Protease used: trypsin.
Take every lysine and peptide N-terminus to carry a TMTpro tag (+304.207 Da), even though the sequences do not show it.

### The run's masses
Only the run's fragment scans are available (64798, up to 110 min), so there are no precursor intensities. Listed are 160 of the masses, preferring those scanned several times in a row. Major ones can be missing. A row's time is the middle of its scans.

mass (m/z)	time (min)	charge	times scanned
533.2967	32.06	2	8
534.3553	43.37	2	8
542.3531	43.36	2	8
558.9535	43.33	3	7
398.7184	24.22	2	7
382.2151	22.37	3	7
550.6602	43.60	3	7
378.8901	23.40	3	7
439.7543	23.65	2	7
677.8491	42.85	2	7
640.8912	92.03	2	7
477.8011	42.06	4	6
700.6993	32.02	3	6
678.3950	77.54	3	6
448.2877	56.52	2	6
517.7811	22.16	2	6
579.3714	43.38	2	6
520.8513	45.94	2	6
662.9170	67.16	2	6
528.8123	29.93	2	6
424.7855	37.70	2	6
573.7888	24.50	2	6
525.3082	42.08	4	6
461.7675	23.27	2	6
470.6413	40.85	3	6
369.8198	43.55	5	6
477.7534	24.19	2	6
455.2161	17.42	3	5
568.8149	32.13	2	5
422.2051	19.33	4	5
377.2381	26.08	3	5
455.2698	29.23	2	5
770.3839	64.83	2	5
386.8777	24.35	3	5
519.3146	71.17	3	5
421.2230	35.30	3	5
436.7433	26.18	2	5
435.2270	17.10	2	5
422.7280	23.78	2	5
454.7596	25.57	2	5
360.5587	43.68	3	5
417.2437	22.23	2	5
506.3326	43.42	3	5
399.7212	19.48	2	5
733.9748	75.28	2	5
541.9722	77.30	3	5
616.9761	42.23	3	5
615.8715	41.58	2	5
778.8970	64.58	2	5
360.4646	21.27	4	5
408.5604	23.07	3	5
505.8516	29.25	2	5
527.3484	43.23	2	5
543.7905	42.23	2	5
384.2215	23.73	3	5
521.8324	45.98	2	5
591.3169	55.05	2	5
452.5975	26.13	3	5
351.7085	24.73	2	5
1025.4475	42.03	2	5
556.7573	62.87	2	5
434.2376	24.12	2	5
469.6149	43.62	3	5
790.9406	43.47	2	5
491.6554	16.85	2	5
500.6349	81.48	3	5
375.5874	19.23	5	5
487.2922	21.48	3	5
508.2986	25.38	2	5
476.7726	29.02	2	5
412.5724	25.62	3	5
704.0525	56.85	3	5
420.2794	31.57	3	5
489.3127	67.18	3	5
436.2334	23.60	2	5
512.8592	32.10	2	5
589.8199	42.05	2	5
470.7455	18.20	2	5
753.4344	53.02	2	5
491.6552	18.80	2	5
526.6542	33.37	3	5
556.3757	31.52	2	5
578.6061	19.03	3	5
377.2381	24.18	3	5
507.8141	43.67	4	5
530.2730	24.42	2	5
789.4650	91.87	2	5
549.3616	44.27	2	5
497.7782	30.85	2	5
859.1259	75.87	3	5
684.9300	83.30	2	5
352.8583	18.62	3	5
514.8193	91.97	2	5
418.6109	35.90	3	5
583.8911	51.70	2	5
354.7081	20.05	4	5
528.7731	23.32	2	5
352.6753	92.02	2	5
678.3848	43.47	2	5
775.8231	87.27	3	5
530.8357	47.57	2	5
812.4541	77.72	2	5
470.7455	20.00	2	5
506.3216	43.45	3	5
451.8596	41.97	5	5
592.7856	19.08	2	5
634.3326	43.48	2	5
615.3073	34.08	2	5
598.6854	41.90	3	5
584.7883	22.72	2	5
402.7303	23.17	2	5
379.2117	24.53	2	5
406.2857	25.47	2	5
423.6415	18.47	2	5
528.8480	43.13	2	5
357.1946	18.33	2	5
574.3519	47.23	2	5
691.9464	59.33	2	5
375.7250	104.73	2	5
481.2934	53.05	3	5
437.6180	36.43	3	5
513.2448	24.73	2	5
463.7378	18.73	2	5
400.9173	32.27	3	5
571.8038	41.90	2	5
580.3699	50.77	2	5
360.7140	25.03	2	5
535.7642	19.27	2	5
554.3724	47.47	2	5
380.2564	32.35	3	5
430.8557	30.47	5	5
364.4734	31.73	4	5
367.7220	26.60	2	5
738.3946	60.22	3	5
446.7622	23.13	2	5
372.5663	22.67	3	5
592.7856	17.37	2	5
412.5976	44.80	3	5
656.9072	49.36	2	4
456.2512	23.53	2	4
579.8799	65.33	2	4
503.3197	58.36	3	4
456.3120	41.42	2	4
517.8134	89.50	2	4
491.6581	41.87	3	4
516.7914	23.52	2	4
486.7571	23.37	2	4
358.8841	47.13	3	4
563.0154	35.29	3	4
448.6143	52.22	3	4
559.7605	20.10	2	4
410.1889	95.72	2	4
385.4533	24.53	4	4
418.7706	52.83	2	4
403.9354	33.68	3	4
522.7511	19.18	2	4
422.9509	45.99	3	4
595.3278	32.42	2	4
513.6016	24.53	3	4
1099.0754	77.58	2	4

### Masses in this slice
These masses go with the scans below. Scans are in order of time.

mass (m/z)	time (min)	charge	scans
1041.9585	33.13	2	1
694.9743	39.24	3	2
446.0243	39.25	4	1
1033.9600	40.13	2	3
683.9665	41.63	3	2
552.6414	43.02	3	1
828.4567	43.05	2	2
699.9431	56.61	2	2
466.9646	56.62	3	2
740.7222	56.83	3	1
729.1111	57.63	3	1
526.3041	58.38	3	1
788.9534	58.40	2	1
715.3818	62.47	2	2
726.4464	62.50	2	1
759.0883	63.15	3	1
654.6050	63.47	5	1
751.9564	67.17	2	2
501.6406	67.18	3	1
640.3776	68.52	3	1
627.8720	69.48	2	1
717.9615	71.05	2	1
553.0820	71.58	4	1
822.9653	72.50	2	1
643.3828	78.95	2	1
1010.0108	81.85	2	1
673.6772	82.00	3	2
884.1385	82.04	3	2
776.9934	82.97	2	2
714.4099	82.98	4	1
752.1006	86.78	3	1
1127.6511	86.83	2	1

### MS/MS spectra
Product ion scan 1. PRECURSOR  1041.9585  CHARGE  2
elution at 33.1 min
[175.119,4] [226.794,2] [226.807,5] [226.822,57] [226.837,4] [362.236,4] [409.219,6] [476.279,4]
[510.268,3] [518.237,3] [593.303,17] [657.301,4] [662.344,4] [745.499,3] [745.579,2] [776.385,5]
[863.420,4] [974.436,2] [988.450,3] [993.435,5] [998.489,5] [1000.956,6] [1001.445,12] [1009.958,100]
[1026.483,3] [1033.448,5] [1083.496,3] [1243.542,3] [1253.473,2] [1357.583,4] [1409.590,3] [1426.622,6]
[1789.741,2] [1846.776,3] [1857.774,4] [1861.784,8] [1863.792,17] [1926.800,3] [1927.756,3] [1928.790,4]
Interpretation: GNGENSYGGNGDM[+15.9949]TYAR (prob. 0.99)
Fragment ions:
1009.958 → prec-CH4SO(2+)
593.303 → y5-CH4SO
1426.622 → b12
409.219 → y3
993.435 → y10-CH4SO
1033.448 → prec-NH3(2+)
776.385 → b5
998.489 → a7
863.420 → b6
362.236 → b1
657.301 → y5
175.119 → y1
662.344 → b4
476.279 → b2
1357.583 → y13-CH4SO
510.268 → y4
1409.590 → b12-NH3
1026.483 → b7
1243.542 → y12-CH4SO
1083.496 → b8

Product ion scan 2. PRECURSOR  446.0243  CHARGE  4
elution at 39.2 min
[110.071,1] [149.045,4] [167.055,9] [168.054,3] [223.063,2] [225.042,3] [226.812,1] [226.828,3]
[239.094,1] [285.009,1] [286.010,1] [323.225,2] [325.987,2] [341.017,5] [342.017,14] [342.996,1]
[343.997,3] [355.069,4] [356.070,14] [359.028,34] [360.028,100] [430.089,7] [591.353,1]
Interpretation: TQGVELEIRK (prob. 0.60); alternatively something else (prob. 0.40)
Fragment ions:
591.353 → b3

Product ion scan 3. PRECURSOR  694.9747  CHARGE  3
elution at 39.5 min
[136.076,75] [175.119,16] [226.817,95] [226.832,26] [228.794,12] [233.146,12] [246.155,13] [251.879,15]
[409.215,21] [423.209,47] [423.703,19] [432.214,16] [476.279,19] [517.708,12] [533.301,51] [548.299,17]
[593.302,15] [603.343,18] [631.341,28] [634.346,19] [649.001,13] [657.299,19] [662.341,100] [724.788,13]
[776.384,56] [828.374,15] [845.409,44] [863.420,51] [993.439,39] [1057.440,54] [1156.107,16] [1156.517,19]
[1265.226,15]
Same neutral mass as scan 1, in a different charge state, but 6 min later. The peaks in common include scan 1's b2, b4, b5, b6, y1, y3 and y5.
Interpretation: GNGENSYGGNGDM[+15.9949]TYAR (prob. 0.99)
Fragment ions:
662.341 → b4
136.076 → Imm-Y
776.384 → b5
1057.440 → y10
863.420 → b6
533.301 → b3
845.409 → b6-H2O
993.439 → y10-CH4SO
409.215 → y3
476.279 → b2
634.346 → a4
657.299 → y5
175.119 → y1
593.302 → y5-CH4SO
246.155 → y2

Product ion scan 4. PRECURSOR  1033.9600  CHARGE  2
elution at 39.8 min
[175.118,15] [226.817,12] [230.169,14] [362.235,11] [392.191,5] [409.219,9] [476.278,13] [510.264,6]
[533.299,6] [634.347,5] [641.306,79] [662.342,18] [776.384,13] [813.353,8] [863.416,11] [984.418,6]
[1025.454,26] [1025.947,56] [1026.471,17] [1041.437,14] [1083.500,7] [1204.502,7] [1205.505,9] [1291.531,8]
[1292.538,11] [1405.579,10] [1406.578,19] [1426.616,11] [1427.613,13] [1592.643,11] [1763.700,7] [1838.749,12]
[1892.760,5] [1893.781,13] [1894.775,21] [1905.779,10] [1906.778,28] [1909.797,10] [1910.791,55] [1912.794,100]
Against scan 3, the neutral mass is about 16.00 Da lighter. Shared peaks include scan 3's b2, b3, b4, b5, b6, y1 and y3. Shifted by that mass: scan 3's y5 to 641.306, y10 to 1041.437.
Interpretation: GNGENSYGGNGDMTYAR (prob. 0.99)
Fragment ions:
641.306 → y5
1025.947 → prec-NH3(2+) isotope
1025.454 → prec-NH3(2+)
662.342 → b4
1026.471 → b7
175.118 → y1
1041.437 → y10
776.384 → b5
1427.613 → b12 isotope
476.278 → b2
362.235 → b1
1292.538 → y12 isotope
863.416 → b6
1426.616 → b12
1405.579 → y13
1205.505 → y11 isotope
409.219 → y3
813.353 → y7
1291.531 → y12
1204.502 → y11
1083.500 → b8
510.264 → y4
984.418 → y9
533.299 → b3
634.347 → a4
392.191 → y3-NH3

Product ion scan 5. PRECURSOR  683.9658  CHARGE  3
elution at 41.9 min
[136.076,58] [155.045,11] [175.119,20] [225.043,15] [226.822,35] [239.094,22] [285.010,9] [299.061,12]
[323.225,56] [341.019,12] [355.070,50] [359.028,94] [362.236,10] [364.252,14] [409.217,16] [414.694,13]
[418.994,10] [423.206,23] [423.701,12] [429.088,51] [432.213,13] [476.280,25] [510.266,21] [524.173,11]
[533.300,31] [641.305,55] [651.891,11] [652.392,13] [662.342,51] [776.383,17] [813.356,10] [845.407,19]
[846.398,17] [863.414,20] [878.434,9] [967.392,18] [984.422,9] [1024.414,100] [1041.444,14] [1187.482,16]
Interpretation: unidentified

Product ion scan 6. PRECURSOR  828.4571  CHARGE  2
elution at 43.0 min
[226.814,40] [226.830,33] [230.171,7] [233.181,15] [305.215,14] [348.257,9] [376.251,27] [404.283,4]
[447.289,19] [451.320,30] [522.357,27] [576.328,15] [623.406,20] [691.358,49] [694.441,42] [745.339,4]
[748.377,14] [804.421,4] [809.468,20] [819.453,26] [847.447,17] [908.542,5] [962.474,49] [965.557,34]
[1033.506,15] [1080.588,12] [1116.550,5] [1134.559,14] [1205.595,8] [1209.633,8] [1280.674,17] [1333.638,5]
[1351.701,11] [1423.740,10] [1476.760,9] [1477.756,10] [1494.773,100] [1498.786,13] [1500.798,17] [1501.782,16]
Interpretation: AAEDGVDATAK (prob. 0.99)
Fragment ions:
691.358 → b4
962.474 → b7
694.441 → y4
965.557 → y7
451.320 → y1
376.251 → b1
522.357 → y2
819.453 → prec-H2O(2+)
623.406 → y3
809.468 → y5
447.289 → b2
847.447 → b6
1280.674 → y10
1033.506 → b8
576.328 → b3
748.377 → b5
305.215 → cleaved tag
1134.559 → b9
1080.588 → y8
348.257 → a1
1209.633 → y9
1205.595 → b10
908.542 → y6
1116.550 → b9-H2O

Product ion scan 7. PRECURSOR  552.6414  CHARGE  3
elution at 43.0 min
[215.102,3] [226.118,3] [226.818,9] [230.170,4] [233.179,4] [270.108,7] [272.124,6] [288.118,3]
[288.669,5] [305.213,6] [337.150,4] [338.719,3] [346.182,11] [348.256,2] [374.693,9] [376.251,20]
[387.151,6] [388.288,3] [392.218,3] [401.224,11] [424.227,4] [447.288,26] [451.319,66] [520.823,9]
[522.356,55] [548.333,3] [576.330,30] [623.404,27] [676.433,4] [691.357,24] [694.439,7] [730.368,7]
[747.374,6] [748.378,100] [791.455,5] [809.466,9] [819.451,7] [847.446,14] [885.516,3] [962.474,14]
Same neutral mass as scan 6, in a different charge state and at about the same time. The peaks in common include that scan's b5, b6, b7, y1, y2, y3, y4 and y5.
Interpretation: AAEDGVDATAK (prob. 0.99)
Fragment ions:
748.378 → b5
451.319 → y1
522.356 → y2
576.330 → b3
623.404 → y3
447.288 → b2
691.357 → b4
376.251 → b1
847.446 → b6
962.474 → b7
809.466 → y5
819.451 → a6
694.439 → y4
730.368 → b5-H2O
270.108 → int DAT-H2O
305.213 → cleaved tag
387.151 → int DGVD
272.124 → int DGV
791.455 → y5-H2O
676.433 → y4-H2O
338.719 → y4-H2O(2+)
288.118 → int DAT
548.333 → a3
215.102 → int VD
348.256 → a1

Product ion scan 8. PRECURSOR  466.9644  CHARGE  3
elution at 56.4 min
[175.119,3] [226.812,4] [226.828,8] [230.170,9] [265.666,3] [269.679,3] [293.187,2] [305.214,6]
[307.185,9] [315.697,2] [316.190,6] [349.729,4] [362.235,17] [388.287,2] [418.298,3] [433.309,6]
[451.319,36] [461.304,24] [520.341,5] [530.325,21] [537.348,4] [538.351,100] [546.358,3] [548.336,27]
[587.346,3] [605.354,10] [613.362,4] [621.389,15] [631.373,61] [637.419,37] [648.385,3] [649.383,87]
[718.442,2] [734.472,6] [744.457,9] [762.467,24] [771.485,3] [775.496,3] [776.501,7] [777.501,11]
Interpretation: GVSTIVSK (prob. 0.99)
Fragment ions:
538.351 → y2
649.383 → b4
631.373 → b4-H2O
637.419 → y3
451.319 → y1
548.336 → b3
762.467 → b5
461.304 → b2
530.325 → b3-H2O
362.235 → b1
621.389 → a4
744.457 → b5-H2O
734.472 → a5
305.214 → cleaved tag
433.309 → a2
520.341 → a3
269.679 → y2(2+)

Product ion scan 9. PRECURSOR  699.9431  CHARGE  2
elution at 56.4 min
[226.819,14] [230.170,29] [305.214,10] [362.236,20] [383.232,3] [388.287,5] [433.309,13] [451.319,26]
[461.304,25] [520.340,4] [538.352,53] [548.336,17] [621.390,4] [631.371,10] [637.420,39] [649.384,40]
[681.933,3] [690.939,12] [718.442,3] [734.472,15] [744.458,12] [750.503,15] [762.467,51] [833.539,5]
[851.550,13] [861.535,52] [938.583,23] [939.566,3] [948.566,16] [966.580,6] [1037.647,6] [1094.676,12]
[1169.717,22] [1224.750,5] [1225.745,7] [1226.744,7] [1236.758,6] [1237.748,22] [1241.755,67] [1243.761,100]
Same neutral mass as scan 8, at another charge and at about the same time. Shared peaks include scan 8's b1, b2, b3, b4, b5, y1, y2 and y3.
Interpretation: GVSTIVSK (prob. 0.99)
Fragment ions:
538.352 → y2
861.535 → b6
762.467 → b5
649.384 → b4
637.420 → y3
451.319 → y1
461.304 → b2
938.583 → y6
362.236 → b1
548.336 → b3
948.566 → b7
750.503 → y4
734.472 → a5
433.309 → a2
851.550 → y5
690.939 → prec-H2O(2+)
744.458 → b5-H2O
305.214 → cleaved tag
631.371 → b4-H2O
1037.647 → y7
833.539 → y5-H2O
621.390 → a4
520.340 → a3

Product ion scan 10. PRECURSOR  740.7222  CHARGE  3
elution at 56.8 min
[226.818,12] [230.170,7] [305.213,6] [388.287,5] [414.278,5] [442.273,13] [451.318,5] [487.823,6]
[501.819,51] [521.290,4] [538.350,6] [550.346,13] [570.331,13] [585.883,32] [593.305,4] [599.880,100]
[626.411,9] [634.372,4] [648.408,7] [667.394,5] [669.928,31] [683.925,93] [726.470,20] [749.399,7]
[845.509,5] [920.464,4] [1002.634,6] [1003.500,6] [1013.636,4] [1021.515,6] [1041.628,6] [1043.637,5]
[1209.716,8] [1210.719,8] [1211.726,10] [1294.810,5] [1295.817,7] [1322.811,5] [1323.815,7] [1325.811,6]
Interpretation: unidentified

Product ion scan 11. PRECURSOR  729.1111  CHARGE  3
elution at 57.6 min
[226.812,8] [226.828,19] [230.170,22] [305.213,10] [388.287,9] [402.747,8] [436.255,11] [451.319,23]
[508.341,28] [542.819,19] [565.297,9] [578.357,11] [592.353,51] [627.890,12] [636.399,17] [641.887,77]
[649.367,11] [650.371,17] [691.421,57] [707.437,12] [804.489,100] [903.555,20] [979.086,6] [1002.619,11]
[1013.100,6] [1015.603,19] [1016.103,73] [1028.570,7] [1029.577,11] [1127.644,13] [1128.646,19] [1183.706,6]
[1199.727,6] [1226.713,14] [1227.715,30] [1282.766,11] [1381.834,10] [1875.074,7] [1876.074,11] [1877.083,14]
Interpretation: MESKVVVPAQGK (prob. 0.99)
Fragment ions:
804.489 → y5
641.887 → b6(2+)
691.421 → b7(2+)
592.353 → b5(2+)
508.341 → y2
451.319 → y1
903.555 → y6
542.819 → b4(2+)
636.399 → y3
707.437 → y4
436.255 → b1
1002.619 → y7
1282.766 → b6
1381.834 → b7
305.213 → cleaved tag
565.297 → b2
402.747 → y5(2+)
1183.706 → b5

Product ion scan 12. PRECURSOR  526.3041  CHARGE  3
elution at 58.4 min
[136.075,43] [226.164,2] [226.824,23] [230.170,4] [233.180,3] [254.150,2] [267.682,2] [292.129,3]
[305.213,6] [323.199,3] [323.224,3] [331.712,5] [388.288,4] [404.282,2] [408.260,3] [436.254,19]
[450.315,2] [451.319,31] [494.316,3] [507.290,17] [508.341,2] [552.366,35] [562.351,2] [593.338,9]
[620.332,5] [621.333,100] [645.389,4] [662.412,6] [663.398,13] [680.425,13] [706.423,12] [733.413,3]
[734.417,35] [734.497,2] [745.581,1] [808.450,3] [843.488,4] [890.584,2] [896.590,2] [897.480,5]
Interpretation: MANIYQTK (prob. 0.99)
Fragment ions:
621.333 → b3
136.075 → Imm-Y
734.417 → b4
552.366 → y2
451.319 → y1
436.254 → b1
507.290 → b2
680.425 → y3
663.398 → y3-NH3
706.423 → a4
593.338 → a3
305.213 → cleaved tag
662.412 → y3-H2O
331.712 → y3-H2O(2+)
897.480 → b5
843.488 → y4
408.260 → a1
292.129 → int YQ
267.682 → y2-H2O(2+)
226.164 → y1(2+)

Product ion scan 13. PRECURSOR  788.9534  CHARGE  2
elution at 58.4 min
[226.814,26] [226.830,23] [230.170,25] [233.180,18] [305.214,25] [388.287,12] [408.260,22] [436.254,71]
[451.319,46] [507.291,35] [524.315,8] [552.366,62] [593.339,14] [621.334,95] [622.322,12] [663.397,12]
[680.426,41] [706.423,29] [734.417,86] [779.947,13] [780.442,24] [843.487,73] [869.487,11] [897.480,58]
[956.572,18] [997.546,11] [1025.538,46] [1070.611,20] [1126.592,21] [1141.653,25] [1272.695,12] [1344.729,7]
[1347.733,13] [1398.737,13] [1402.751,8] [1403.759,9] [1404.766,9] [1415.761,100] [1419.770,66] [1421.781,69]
The same neutral mass as scan 12, in a different charge state and at about the same time. The peaks in common include scan 12's b2, b3, b4, b5, y1, y2, y3 and y4.
Interpretation: MANIYQTK (prob. 0.99)
Fragment ions:
621.334 → b3
734.417 → b4
843.487 → y4
436.254 → b1
552.366 → y2
897.480 → b5
451.319 → y1
1025.538 → b6
680.426 → y3
507.291 → b2
706.423 → a4
1141.653 → y7
305.214 → cleaved tag
780.442 → prec-NH3(2+)
408.260 → a1
1126.592 → b7
1070.611 → y6
956.572 → y5
593.339 → a3
779.947 → prec-H2O(2+)
663.397 → y3-NH3
869.487 → a5
997.546 → a6

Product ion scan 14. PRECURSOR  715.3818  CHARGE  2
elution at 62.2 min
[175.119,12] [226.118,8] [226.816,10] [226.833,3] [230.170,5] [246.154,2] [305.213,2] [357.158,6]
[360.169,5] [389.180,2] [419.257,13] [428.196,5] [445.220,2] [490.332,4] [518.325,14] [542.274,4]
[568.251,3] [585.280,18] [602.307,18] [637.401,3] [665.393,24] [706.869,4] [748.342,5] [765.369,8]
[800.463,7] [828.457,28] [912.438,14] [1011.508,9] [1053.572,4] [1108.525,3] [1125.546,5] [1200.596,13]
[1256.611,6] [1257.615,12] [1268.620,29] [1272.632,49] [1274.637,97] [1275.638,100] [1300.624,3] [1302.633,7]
Interpretation: NVFYPQMAR (prob. 0.99)
Fragment ions:
828.457 → b4
665.393 → b3
602.307 → y5
585.280 → y5-NH3
912.438 → y7
518.325 → b2
419.257 → b1
175.119 → y1
1011.508 → y8
765.369 → y6
800.463 → a4
357.158 → int PQM
748.342 → y6-NH3
360.169 → y3-NH3
428.196 → int PQMA
706.869 → prec-NH3(2+)
490.332 → a2
1053.572 → b6
637.401 → a3
246.154 → y2
305.213 → cleaved tag
389.180 → int YPQ

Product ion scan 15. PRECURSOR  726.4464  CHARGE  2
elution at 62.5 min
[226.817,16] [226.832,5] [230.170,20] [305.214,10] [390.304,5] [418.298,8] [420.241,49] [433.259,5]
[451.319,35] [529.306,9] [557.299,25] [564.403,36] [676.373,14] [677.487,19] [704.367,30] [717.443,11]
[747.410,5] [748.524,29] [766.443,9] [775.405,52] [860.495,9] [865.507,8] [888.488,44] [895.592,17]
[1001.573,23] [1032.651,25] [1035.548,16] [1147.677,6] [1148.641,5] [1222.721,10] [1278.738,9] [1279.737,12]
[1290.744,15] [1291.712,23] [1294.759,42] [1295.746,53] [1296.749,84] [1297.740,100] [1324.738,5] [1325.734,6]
Interpretation: DHFAILK (prob. 0.99)
Fragment ions:
775.405 → b4
420.241 → b1
888.488 → b5
564.403 → y2
451.319 → y1
704.367 → b3
748.524 → y4
557.299 → b2
1032.651 → y6
1001.573 → b6
677.487 → y3
895.592 → y5
676.373 → a3
717.443 → prec-H2O(2+)
305.214 → cleaved tag
529.306 → a2
860.495 → a5
747.410 → a4

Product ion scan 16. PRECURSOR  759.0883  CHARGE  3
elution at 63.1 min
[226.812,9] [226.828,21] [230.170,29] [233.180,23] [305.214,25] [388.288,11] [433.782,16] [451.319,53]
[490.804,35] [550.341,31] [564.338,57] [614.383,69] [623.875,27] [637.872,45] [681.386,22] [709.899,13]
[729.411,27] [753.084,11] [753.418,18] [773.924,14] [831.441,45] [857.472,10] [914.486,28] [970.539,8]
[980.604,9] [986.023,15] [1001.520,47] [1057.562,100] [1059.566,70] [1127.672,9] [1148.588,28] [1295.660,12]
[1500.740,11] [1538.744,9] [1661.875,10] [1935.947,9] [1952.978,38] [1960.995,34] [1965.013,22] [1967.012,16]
Interpretation: KENFFSGQDYK (prob. 0.99)
Fragment ions:
614.383 → y2
564.338 → b4(2+)
451.319 → y1
1001.520 → y6
831.441 → b9(2+)
637.872 → b5(2+)
490.804 → b3(2+)
1148.588 → y7
914.486 → y5
729.411 → y3
305.214 → cleaved tag
681.386 → b6(2+)
753.418 → prec-NH3(3+)
433.782 → b2(2+)
773.924 → b8(2+)
709.899 → b7(2+)
1295.660 → y8
753.084 → prec-H2O(3+)
857.472 → y4
1661.875 → b9
980.604 → b3
1127.672 → b4
1538.744 → y10

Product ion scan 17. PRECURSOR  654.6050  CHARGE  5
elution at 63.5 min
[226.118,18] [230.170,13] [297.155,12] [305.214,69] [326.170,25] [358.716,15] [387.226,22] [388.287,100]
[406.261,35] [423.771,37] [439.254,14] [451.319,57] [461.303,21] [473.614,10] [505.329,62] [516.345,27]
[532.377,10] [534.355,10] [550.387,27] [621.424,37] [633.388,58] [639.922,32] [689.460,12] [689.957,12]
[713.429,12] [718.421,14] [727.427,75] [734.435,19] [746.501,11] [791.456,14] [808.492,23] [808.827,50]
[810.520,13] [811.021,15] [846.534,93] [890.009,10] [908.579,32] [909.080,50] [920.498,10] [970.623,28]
Interpretation: TVQTGETKPVELVKPQAVK (prob. 0.99)
Fragment ions:
846.534 → y5
727.427 → b8(2+)
305.214 → cleaved tag
505.329 → b2
633.388 → b3
451.319 → y1
808.827 → b14(3+) isotope
909.080 → y11(2+) isotope
621.424 → y3
423.771 → y5(2+)
406.261 → b1
908.579 → y11(2+)
639.922 → y6(2+)
970.623 → int PVELVK
550.387 → y2
516.345 → int TK-H2O
326.170 → int PVE
808.492 → b14(3+)
734.435 → b4
226.118 → int PQ
811.021 → y9(2+) isotope
439.254 → int PVEL
791.456 → b5
718.421 → b8-H2O(2+)
810.520 → y9(2+)
297.155 → int PQA
689.957 → y7(2+) isotope
689.460 → y7(2+)
532.377 → y2-H2O
920.498 → b6
890.009 → b11(2+)
534.355 → int TK

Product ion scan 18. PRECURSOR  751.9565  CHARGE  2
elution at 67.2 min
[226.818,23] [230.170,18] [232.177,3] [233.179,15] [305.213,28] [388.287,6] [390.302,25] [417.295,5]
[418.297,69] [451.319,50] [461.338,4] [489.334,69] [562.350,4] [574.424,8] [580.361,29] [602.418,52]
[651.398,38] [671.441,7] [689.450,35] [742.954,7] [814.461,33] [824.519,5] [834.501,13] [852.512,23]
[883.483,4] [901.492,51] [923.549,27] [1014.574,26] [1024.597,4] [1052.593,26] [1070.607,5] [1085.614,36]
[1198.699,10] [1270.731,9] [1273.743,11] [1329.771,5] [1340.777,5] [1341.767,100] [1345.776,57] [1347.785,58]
Interpretation: LALSYAEK (prob. 0.99)
Fragment ions:
418.297 → b1
489.334 → b2
602.418 → b3
901.492 → y5
451.319 → y1
651.398 → y3
1085.614 → y7
689.450 → b4
814.461 → y4
580.361 → y2
305.213 → cleaved tag
923.549 → b6
1052.593 → b7
1014.574 → y6
390.302 → a1
852.512 → b5
834.501 → b5-H2O
574.424 → a3
671.441 → b4-H2O
742.954 → prec-H2O(2+)
824.519 → a5
1024.597 → a7
461.338 → a2
562.350 → y2-H2O
883.483 → y5-H2O

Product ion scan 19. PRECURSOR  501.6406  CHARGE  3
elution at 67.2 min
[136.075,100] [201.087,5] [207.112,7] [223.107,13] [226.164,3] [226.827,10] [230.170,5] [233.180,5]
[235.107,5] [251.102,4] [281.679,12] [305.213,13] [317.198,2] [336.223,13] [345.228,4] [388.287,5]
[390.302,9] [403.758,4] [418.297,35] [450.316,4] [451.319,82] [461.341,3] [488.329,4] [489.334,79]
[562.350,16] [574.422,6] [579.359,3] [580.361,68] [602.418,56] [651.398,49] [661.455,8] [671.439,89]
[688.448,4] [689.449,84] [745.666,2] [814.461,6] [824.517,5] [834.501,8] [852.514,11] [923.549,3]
The same neutral mass as scan 18, at another charge and at about the same time. Shared peaks include that scan's b3, b4, b5, b6, y1, y2, y3 and y4.
Interpretation: LALSYAEK (prob. 0.99)
Fragment ions:
136.075 → Imm-Y
671.439 → b4-H2O
689.449 → b4
451.319 → y1
489.334 → b2
580.361 → y2
602.418 → b3
651.398 → y3
418.297 → b1
562.350 → y2-H2O
305.213 → cleaved tag
223.107 → int SY-CO
281.679 → y2-H2O(2+)
852.514 → b5
390.302 → a1
661.455 → a4
834.501 → b5-H2O
207.112 → int YA-CO
574.422 → a3
814.461 → y4
201.087 → int AE
235.107 → int YA
824.517 → a5
251.102 → int SY
226.164 → y1(2+)
461.341 → a2
923.549 → b6
317.198 → y3-H2O(2+)

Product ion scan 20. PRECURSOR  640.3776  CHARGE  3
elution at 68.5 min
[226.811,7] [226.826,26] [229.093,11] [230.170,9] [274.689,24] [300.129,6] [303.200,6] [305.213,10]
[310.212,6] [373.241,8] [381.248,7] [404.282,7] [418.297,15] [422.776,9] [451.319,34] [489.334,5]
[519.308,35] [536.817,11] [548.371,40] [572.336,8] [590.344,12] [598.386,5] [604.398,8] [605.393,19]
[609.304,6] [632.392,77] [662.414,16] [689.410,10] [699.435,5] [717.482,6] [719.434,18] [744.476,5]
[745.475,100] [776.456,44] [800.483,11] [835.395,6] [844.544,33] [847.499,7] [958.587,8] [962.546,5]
Interpretation: VDILVNNAGGGGPK (prob. 0.99)
Fragment ions:
745.475 → b4
632.392 → b3
776.456 → y6
548.371 → y2
519.308 → b2
451.319 → y1
844.544 → b5
274.689 → y2(2+)
605.393 → y3
719.434 → y5
662.414 → y4
229.093 → int NN
305.213 → cleaved tag
604.398 → a3
958.587 → b6
404.282 → b1
847.499 → y7
717.482 → a4
300.129 → int NNA
303.200 → y3(2+)

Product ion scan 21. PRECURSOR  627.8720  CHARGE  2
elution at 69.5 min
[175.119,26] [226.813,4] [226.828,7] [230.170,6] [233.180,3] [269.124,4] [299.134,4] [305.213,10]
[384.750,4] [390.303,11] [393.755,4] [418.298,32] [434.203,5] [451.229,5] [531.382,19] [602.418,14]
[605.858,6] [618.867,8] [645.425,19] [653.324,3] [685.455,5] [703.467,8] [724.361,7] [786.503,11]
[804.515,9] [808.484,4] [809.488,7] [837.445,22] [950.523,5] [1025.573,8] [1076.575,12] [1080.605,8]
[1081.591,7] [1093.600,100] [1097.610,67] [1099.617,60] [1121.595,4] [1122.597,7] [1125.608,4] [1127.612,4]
Interpretation: ILATTFER (prob. 0.99)
Fragment ions:
418.298 → b1
175.119 → y1
837.445 → y7
531.382 → b2
602.418 → b3
390.303 → a1
786.503 → b5-H2O
305.213 → cleaved tag
804.515 → b5
703.467 → b4
618.867 → prec-H2O(2+)
724.361 → y6
434.203 → y3-NH3
685.455 → b4-H2O
451.229 → y3
653.324 → y5

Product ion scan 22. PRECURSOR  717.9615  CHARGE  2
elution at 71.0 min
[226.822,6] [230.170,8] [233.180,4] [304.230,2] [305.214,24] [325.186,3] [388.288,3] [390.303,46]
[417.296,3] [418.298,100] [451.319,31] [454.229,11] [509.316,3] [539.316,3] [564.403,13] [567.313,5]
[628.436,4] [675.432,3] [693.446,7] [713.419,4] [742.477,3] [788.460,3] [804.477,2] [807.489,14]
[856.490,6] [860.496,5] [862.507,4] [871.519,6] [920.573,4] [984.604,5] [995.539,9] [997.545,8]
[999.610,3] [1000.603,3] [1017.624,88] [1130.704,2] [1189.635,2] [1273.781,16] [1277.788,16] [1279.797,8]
Interpretation: IPLNEIK (prob. 0.50); alternatively LPLNELK (prob. 0.50)
Fragment ions (top candidate):
418.298 → b1
1017.624 → y6
390.303 → a1
451.319 → y1
305.214 → cleaved tag
807.489 → y4
564.403 → y2
454.229 → int PLNE
693.446 → y3
871.519 → b5
567.313 → int PLNEI
984.604 → b6
628.436 → b3
920.573 → y5
509.316 → y6(2+)
1000.603 → y6-NH3
742.477 → b4
325.186 → int PLN
999.610 → y6-H2O
675.432 → y3-H2O

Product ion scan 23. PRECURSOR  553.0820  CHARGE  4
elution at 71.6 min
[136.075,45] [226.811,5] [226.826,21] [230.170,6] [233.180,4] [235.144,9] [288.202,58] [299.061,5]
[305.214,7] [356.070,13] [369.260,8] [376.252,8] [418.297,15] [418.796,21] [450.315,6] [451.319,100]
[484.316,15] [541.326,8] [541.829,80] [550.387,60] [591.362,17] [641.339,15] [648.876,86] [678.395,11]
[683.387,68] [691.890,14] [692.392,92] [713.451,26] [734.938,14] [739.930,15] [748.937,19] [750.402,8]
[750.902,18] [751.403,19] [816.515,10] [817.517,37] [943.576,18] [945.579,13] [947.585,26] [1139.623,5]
Interpretation: KVMDVDSLYVK (prob. 0.99)
Fragment ions:
451.319 → y1
692.392 → b7(2+)
648.876 → b6(2+)
541.829 → b4(2+)
683.387 → b7-H2O(2+)
550.387 → y2
136.075 → Imm-Y
713.451 → y3
418.796 → b2(2+)
748.937 → b8(2+)
591.362 → b5(2+)
739.930 → b8-H2O(2+)
484.316 → b3(2+)
369.260 → b1(2+)
305.214 → cleaved tag

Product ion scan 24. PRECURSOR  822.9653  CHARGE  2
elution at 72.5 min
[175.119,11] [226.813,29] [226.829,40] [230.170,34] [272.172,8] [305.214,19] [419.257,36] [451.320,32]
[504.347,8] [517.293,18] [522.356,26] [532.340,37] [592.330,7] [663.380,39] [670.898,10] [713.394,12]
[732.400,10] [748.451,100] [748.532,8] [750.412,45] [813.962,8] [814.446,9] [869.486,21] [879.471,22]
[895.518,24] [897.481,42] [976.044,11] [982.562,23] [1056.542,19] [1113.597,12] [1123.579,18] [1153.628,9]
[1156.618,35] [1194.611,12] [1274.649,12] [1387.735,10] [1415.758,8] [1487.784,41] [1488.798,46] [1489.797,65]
Interpretation: NLMSFPEAK (prob. 0.99)
Fragment ions:
748.451 → y4
750.412 → b4
897.481 → b5
663.380 → b3
532.340 → b2
419.257 → b1
451.320 → y1
522.356 → y2
895.518 → y5
879.471 → b5-H2O
869.486 → a5
305.214 → cleaved tag
1123.579 → b7
1194.611 → b8
1113.597 → y7
732.400 → b4-H2O
814.446 → prec-NH3(2+)
813.962 → prec-H2O(2+)
504.347 → a2
Probably co-isolated: PDMKLFAGNATPELAQR (3+), giving y1 175.119, b2 517.293, y6 713.394, y10 1056.542, y12 1274.649, y13 1387.735

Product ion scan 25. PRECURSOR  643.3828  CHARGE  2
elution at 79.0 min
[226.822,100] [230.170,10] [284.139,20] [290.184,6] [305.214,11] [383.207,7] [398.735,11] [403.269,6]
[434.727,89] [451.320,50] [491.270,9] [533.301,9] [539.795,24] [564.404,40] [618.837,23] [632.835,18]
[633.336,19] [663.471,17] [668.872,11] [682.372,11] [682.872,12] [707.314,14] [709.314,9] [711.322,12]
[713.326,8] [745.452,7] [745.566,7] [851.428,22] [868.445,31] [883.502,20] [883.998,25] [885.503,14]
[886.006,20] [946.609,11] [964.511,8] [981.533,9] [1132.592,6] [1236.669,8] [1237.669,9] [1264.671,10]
Interpretation: none found

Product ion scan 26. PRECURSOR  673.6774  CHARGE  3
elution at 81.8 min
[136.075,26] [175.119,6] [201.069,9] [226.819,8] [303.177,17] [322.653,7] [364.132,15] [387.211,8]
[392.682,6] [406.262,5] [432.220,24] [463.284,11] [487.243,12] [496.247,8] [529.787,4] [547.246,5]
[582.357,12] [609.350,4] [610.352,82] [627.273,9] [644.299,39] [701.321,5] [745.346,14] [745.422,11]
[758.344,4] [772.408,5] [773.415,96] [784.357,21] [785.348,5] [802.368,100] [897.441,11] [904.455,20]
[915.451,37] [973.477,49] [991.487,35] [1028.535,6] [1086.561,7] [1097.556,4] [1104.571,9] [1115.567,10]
Interpretation: TGFYMSLIGTPDEQR (prob. 0.99)
Fragment ions:
802.368 → y7
773.415 → b4
610.352 → b3
973.477 → b6-H2O
644.299 → y5
915.451 → y8
991.487 → b6
136.075 → Imm-Y
432.220 → y3
784.357 → y7-H2O
904.455 → b5
303.177 → y2
745.346 → y6
582.357 → a3
897.441 → y8-H2O
745.422 → a4
463.284 → b2
1115.567 → y10
1104.571 → b7
627.273 → y5-NH3
1086.561 → b7-H2O
322.653 → y5(2+)
175.119 → y1
392.682 → y7-H2O(2+)
1028.535 → y9
406.262 → b1
785.348 → y7-NH3
547.246 → y4
1097.556 → y10-H2O

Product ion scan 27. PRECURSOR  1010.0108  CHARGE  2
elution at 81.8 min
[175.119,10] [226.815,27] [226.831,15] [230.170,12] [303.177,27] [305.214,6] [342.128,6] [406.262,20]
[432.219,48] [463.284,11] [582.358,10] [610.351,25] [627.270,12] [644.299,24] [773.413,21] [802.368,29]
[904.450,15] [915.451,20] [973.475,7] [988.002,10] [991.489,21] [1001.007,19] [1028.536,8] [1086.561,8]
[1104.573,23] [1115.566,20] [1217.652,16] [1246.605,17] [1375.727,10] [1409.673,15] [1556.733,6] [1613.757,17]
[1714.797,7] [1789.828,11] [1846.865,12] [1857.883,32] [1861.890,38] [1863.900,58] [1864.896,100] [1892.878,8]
The same neutral mass as scan 26, at another charge and at about the same time. Recurring here: that scan's y1, y2, y3, y5, y7, y8, y9 and y10.
Interpretation: TGFYMSLIGTPDEQR (prob. 0.99)
Fragment ions:
432.219 → y3
802.368 → y7
303.177 → y2
610.351 → b3
644.299 → y5
1104.573 → b7
773.413 → b4
991.489 → b6
915.451 → y8
406.262 → b1
1115.566 → y10
1001.007 → prec-H2O(2+)
1613.757 → y14
1246.605 → y11
1217.652 → b8
1409.673 → y12
904.450 → b5
627.270 → y5-NH3
463.284 → b2
582.358 → a3
175.119 → y1
1375.727 → b10
1086.561 → b7-H2O
1028.536 → y9
973.475 → b6-H2O
1556.733 → y13
305.214 → cleaved tag
342.128 → int PDE

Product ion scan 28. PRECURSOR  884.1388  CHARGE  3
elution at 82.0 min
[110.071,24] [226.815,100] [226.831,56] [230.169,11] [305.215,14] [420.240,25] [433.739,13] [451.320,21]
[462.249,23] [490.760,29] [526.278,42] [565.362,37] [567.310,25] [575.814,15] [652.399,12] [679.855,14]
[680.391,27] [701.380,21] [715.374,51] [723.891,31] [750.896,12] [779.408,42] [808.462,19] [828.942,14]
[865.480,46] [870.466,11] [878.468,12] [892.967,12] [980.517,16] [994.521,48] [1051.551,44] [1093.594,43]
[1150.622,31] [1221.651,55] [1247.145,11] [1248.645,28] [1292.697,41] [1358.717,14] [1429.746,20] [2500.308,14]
Interpretation: DFLWGGAVAAHQVEGGWNK (prob. 0.99)
Fragment ions:
1221.651 → b9
715.374 → b11(2+)
994.521 → y6
865.480 → y5
1051.551 → b7
1093.594 → y7
779.408 → b12(2+)
1292.697 → b10
565.362 → y2
1150.622 → b8
680.391 → b3
420.240 → b1
567.310 → b2
110.071 → Imm-H
451.320 → y1
1429.746 → b11
808.462 → y4
980.517 → b6
679.855 → y9(2+)
828.942 → b13(2+)
1358.717 → y9
305.215 → cleaved tag
892.967 → y15(2+)
750.896 → y11(2+)
652.399 → a3
878.468 → prec-NH3(3+)

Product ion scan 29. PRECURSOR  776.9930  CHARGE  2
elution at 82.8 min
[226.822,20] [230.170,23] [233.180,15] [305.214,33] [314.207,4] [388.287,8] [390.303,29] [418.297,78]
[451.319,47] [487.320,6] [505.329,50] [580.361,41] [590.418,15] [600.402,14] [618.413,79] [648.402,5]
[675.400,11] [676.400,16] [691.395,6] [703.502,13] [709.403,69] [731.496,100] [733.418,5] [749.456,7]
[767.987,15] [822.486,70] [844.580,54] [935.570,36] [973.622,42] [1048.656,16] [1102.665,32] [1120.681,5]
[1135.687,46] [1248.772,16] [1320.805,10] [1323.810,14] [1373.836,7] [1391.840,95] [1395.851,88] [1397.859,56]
Interpretation: LSLIIEEK (prob. 0.99)
Fragment ions:
731.496 → b4
618.413 → b3
418.297 → b1
822.486 → y4
709.403 → y3
844.580 → b5
505.329 → b2
451.319 → y1
1135.687 → y7
973.622 → b6
580.361 → y2
935.570 → y5
305.214 → cleaved tag
1102.665 → b7
390.303 → a1
1048.656 → y6
590.418 → a3
767.987 → prec-H2O(2+)
600.402 → b3-H2O
703.502 → a4
691.395 → y3-H2O
487.320 → b2-H2O
314.207 → int SLI

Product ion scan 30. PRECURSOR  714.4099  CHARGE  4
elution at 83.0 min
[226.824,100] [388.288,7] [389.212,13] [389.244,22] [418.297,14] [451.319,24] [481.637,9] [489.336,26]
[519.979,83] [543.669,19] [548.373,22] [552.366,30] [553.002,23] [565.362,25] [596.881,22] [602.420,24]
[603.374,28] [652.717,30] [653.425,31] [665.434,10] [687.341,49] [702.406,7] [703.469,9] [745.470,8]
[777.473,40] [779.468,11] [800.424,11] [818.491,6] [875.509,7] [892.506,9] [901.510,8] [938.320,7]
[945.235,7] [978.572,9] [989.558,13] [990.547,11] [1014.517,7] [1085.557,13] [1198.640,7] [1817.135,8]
Interpretation: LGDKLGIHDVIADVIPAQESR (prob. 0.99)
Fragment ions:
519.979 → b9(3+)
687.341 → y6
653.425 → b7(2+)
652.717 → b13(3+)
553.002 → b10(3+)
596.881 → b6(2+)
418.297 → b1
1085.557 → y10
800.424 → y7
779.468 → b9(2+)
978.572 → b13(2+)
481.637 → b8(3+)
1014.517 → y9
1198.640 → y11

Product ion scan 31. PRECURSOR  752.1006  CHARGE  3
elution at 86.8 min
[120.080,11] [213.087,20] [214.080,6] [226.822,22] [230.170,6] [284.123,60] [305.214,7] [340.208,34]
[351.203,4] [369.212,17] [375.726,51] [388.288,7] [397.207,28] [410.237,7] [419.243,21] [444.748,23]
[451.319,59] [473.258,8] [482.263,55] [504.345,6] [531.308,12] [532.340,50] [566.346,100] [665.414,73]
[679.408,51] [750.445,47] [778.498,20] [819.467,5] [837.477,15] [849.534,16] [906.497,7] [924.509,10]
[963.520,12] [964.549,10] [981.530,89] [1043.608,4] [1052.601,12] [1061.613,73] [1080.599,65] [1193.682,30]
Interpretation: NIFASSGVIPDALVDK (prob. 0.99)
Fragment ions:
566.346 → y2
981.530 → b7
1061.613 → y7
665.414 → y3
1080.599 → b8
284.123 → int PDA
451.319 → y1
679.408 → b3
532.340 → b2
750.445 → b4
1193.682 → b9
397.207 → int IPDA
213.087 → int PD
778.498 → y4
849.534 → y5
837.477 → b5
1052.601 → a8
963.520 → b7-H2O
531.308 → y7(2+)
120.080 → Imm-F
924.509 → b6
906.497 → b6-H2O
305.214 → cleaved tag
504.345 → a2
819.467 → b5-H2O
1043.608 → y7-H2O

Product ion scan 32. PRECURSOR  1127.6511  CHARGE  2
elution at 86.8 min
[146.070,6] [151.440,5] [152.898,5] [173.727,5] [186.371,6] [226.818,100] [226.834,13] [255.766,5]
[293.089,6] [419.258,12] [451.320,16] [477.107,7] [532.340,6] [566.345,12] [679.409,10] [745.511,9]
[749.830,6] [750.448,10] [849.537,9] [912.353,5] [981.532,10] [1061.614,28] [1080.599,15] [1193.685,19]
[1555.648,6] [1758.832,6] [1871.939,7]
Same neutral mass as scan 31, at another charge and at about the same time. Shared peaks include scan 31's b4, b7, b8, b9, y1, y2, y5 and y7.
Interpretation: NIFASSGVIPDALVDK (prob. 0.99)
Fragment ions:
1061.614 → y7
1193.685 → b9
451.320 → y1
1080.599 → b8
566.345 → y2
419.258 → b1
679.409 → b3
981.532 → b7
750.448 → b4
849.537 → y5
532.340 → b2

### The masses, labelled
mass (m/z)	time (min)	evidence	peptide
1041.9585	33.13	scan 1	GNGENSYGGNGDM[+15.9949]TYAR
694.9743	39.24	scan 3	GNGENSYGGNGDM[+15.9949]TYAR
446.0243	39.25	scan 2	TQGVELEIRK (uncertain)
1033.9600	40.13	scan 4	GNGENSYGGNGDMTYAR
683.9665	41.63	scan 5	no label
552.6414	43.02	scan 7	AAEDGVDATAK
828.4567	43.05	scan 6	AAEDGVDATAK
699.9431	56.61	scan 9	GVSTIVSK
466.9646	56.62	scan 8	GVSTIVSK
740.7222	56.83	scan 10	no label
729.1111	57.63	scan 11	MESKVVVPAQGK
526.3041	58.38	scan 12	MANIYQTK
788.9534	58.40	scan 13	MANIYQTK
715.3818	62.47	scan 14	NVFYPQMAR
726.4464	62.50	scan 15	DHFAILK
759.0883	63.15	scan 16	KENFFSGQDYK
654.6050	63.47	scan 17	TVQTGETKPVELVKPQAVK
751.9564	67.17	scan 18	LALSYAEK
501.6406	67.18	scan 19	LALSYAEK
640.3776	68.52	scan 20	VDILVNNAGGGGPK
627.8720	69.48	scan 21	ILATTFER
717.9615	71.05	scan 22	IPLNEIK (I or L uncertain)
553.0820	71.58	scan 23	KVMDVDSLYVK
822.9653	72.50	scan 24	NLMSFPEAK
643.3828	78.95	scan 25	no label
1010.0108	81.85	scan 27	TGFYMSLIGTPDEQR
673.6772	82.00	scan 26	TGFYMSLIGTPDEQR
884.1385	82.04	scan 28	DFLWGGAVAAHQVEGGWNK
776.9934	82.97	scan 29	LSLIIEEK
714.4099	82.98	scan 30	LGDKLGIHDVIADVIPAQESR
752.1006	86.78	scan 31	NIFASSGVIPDALVDK
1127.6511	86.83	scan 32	NIFASSGVIPDALVDK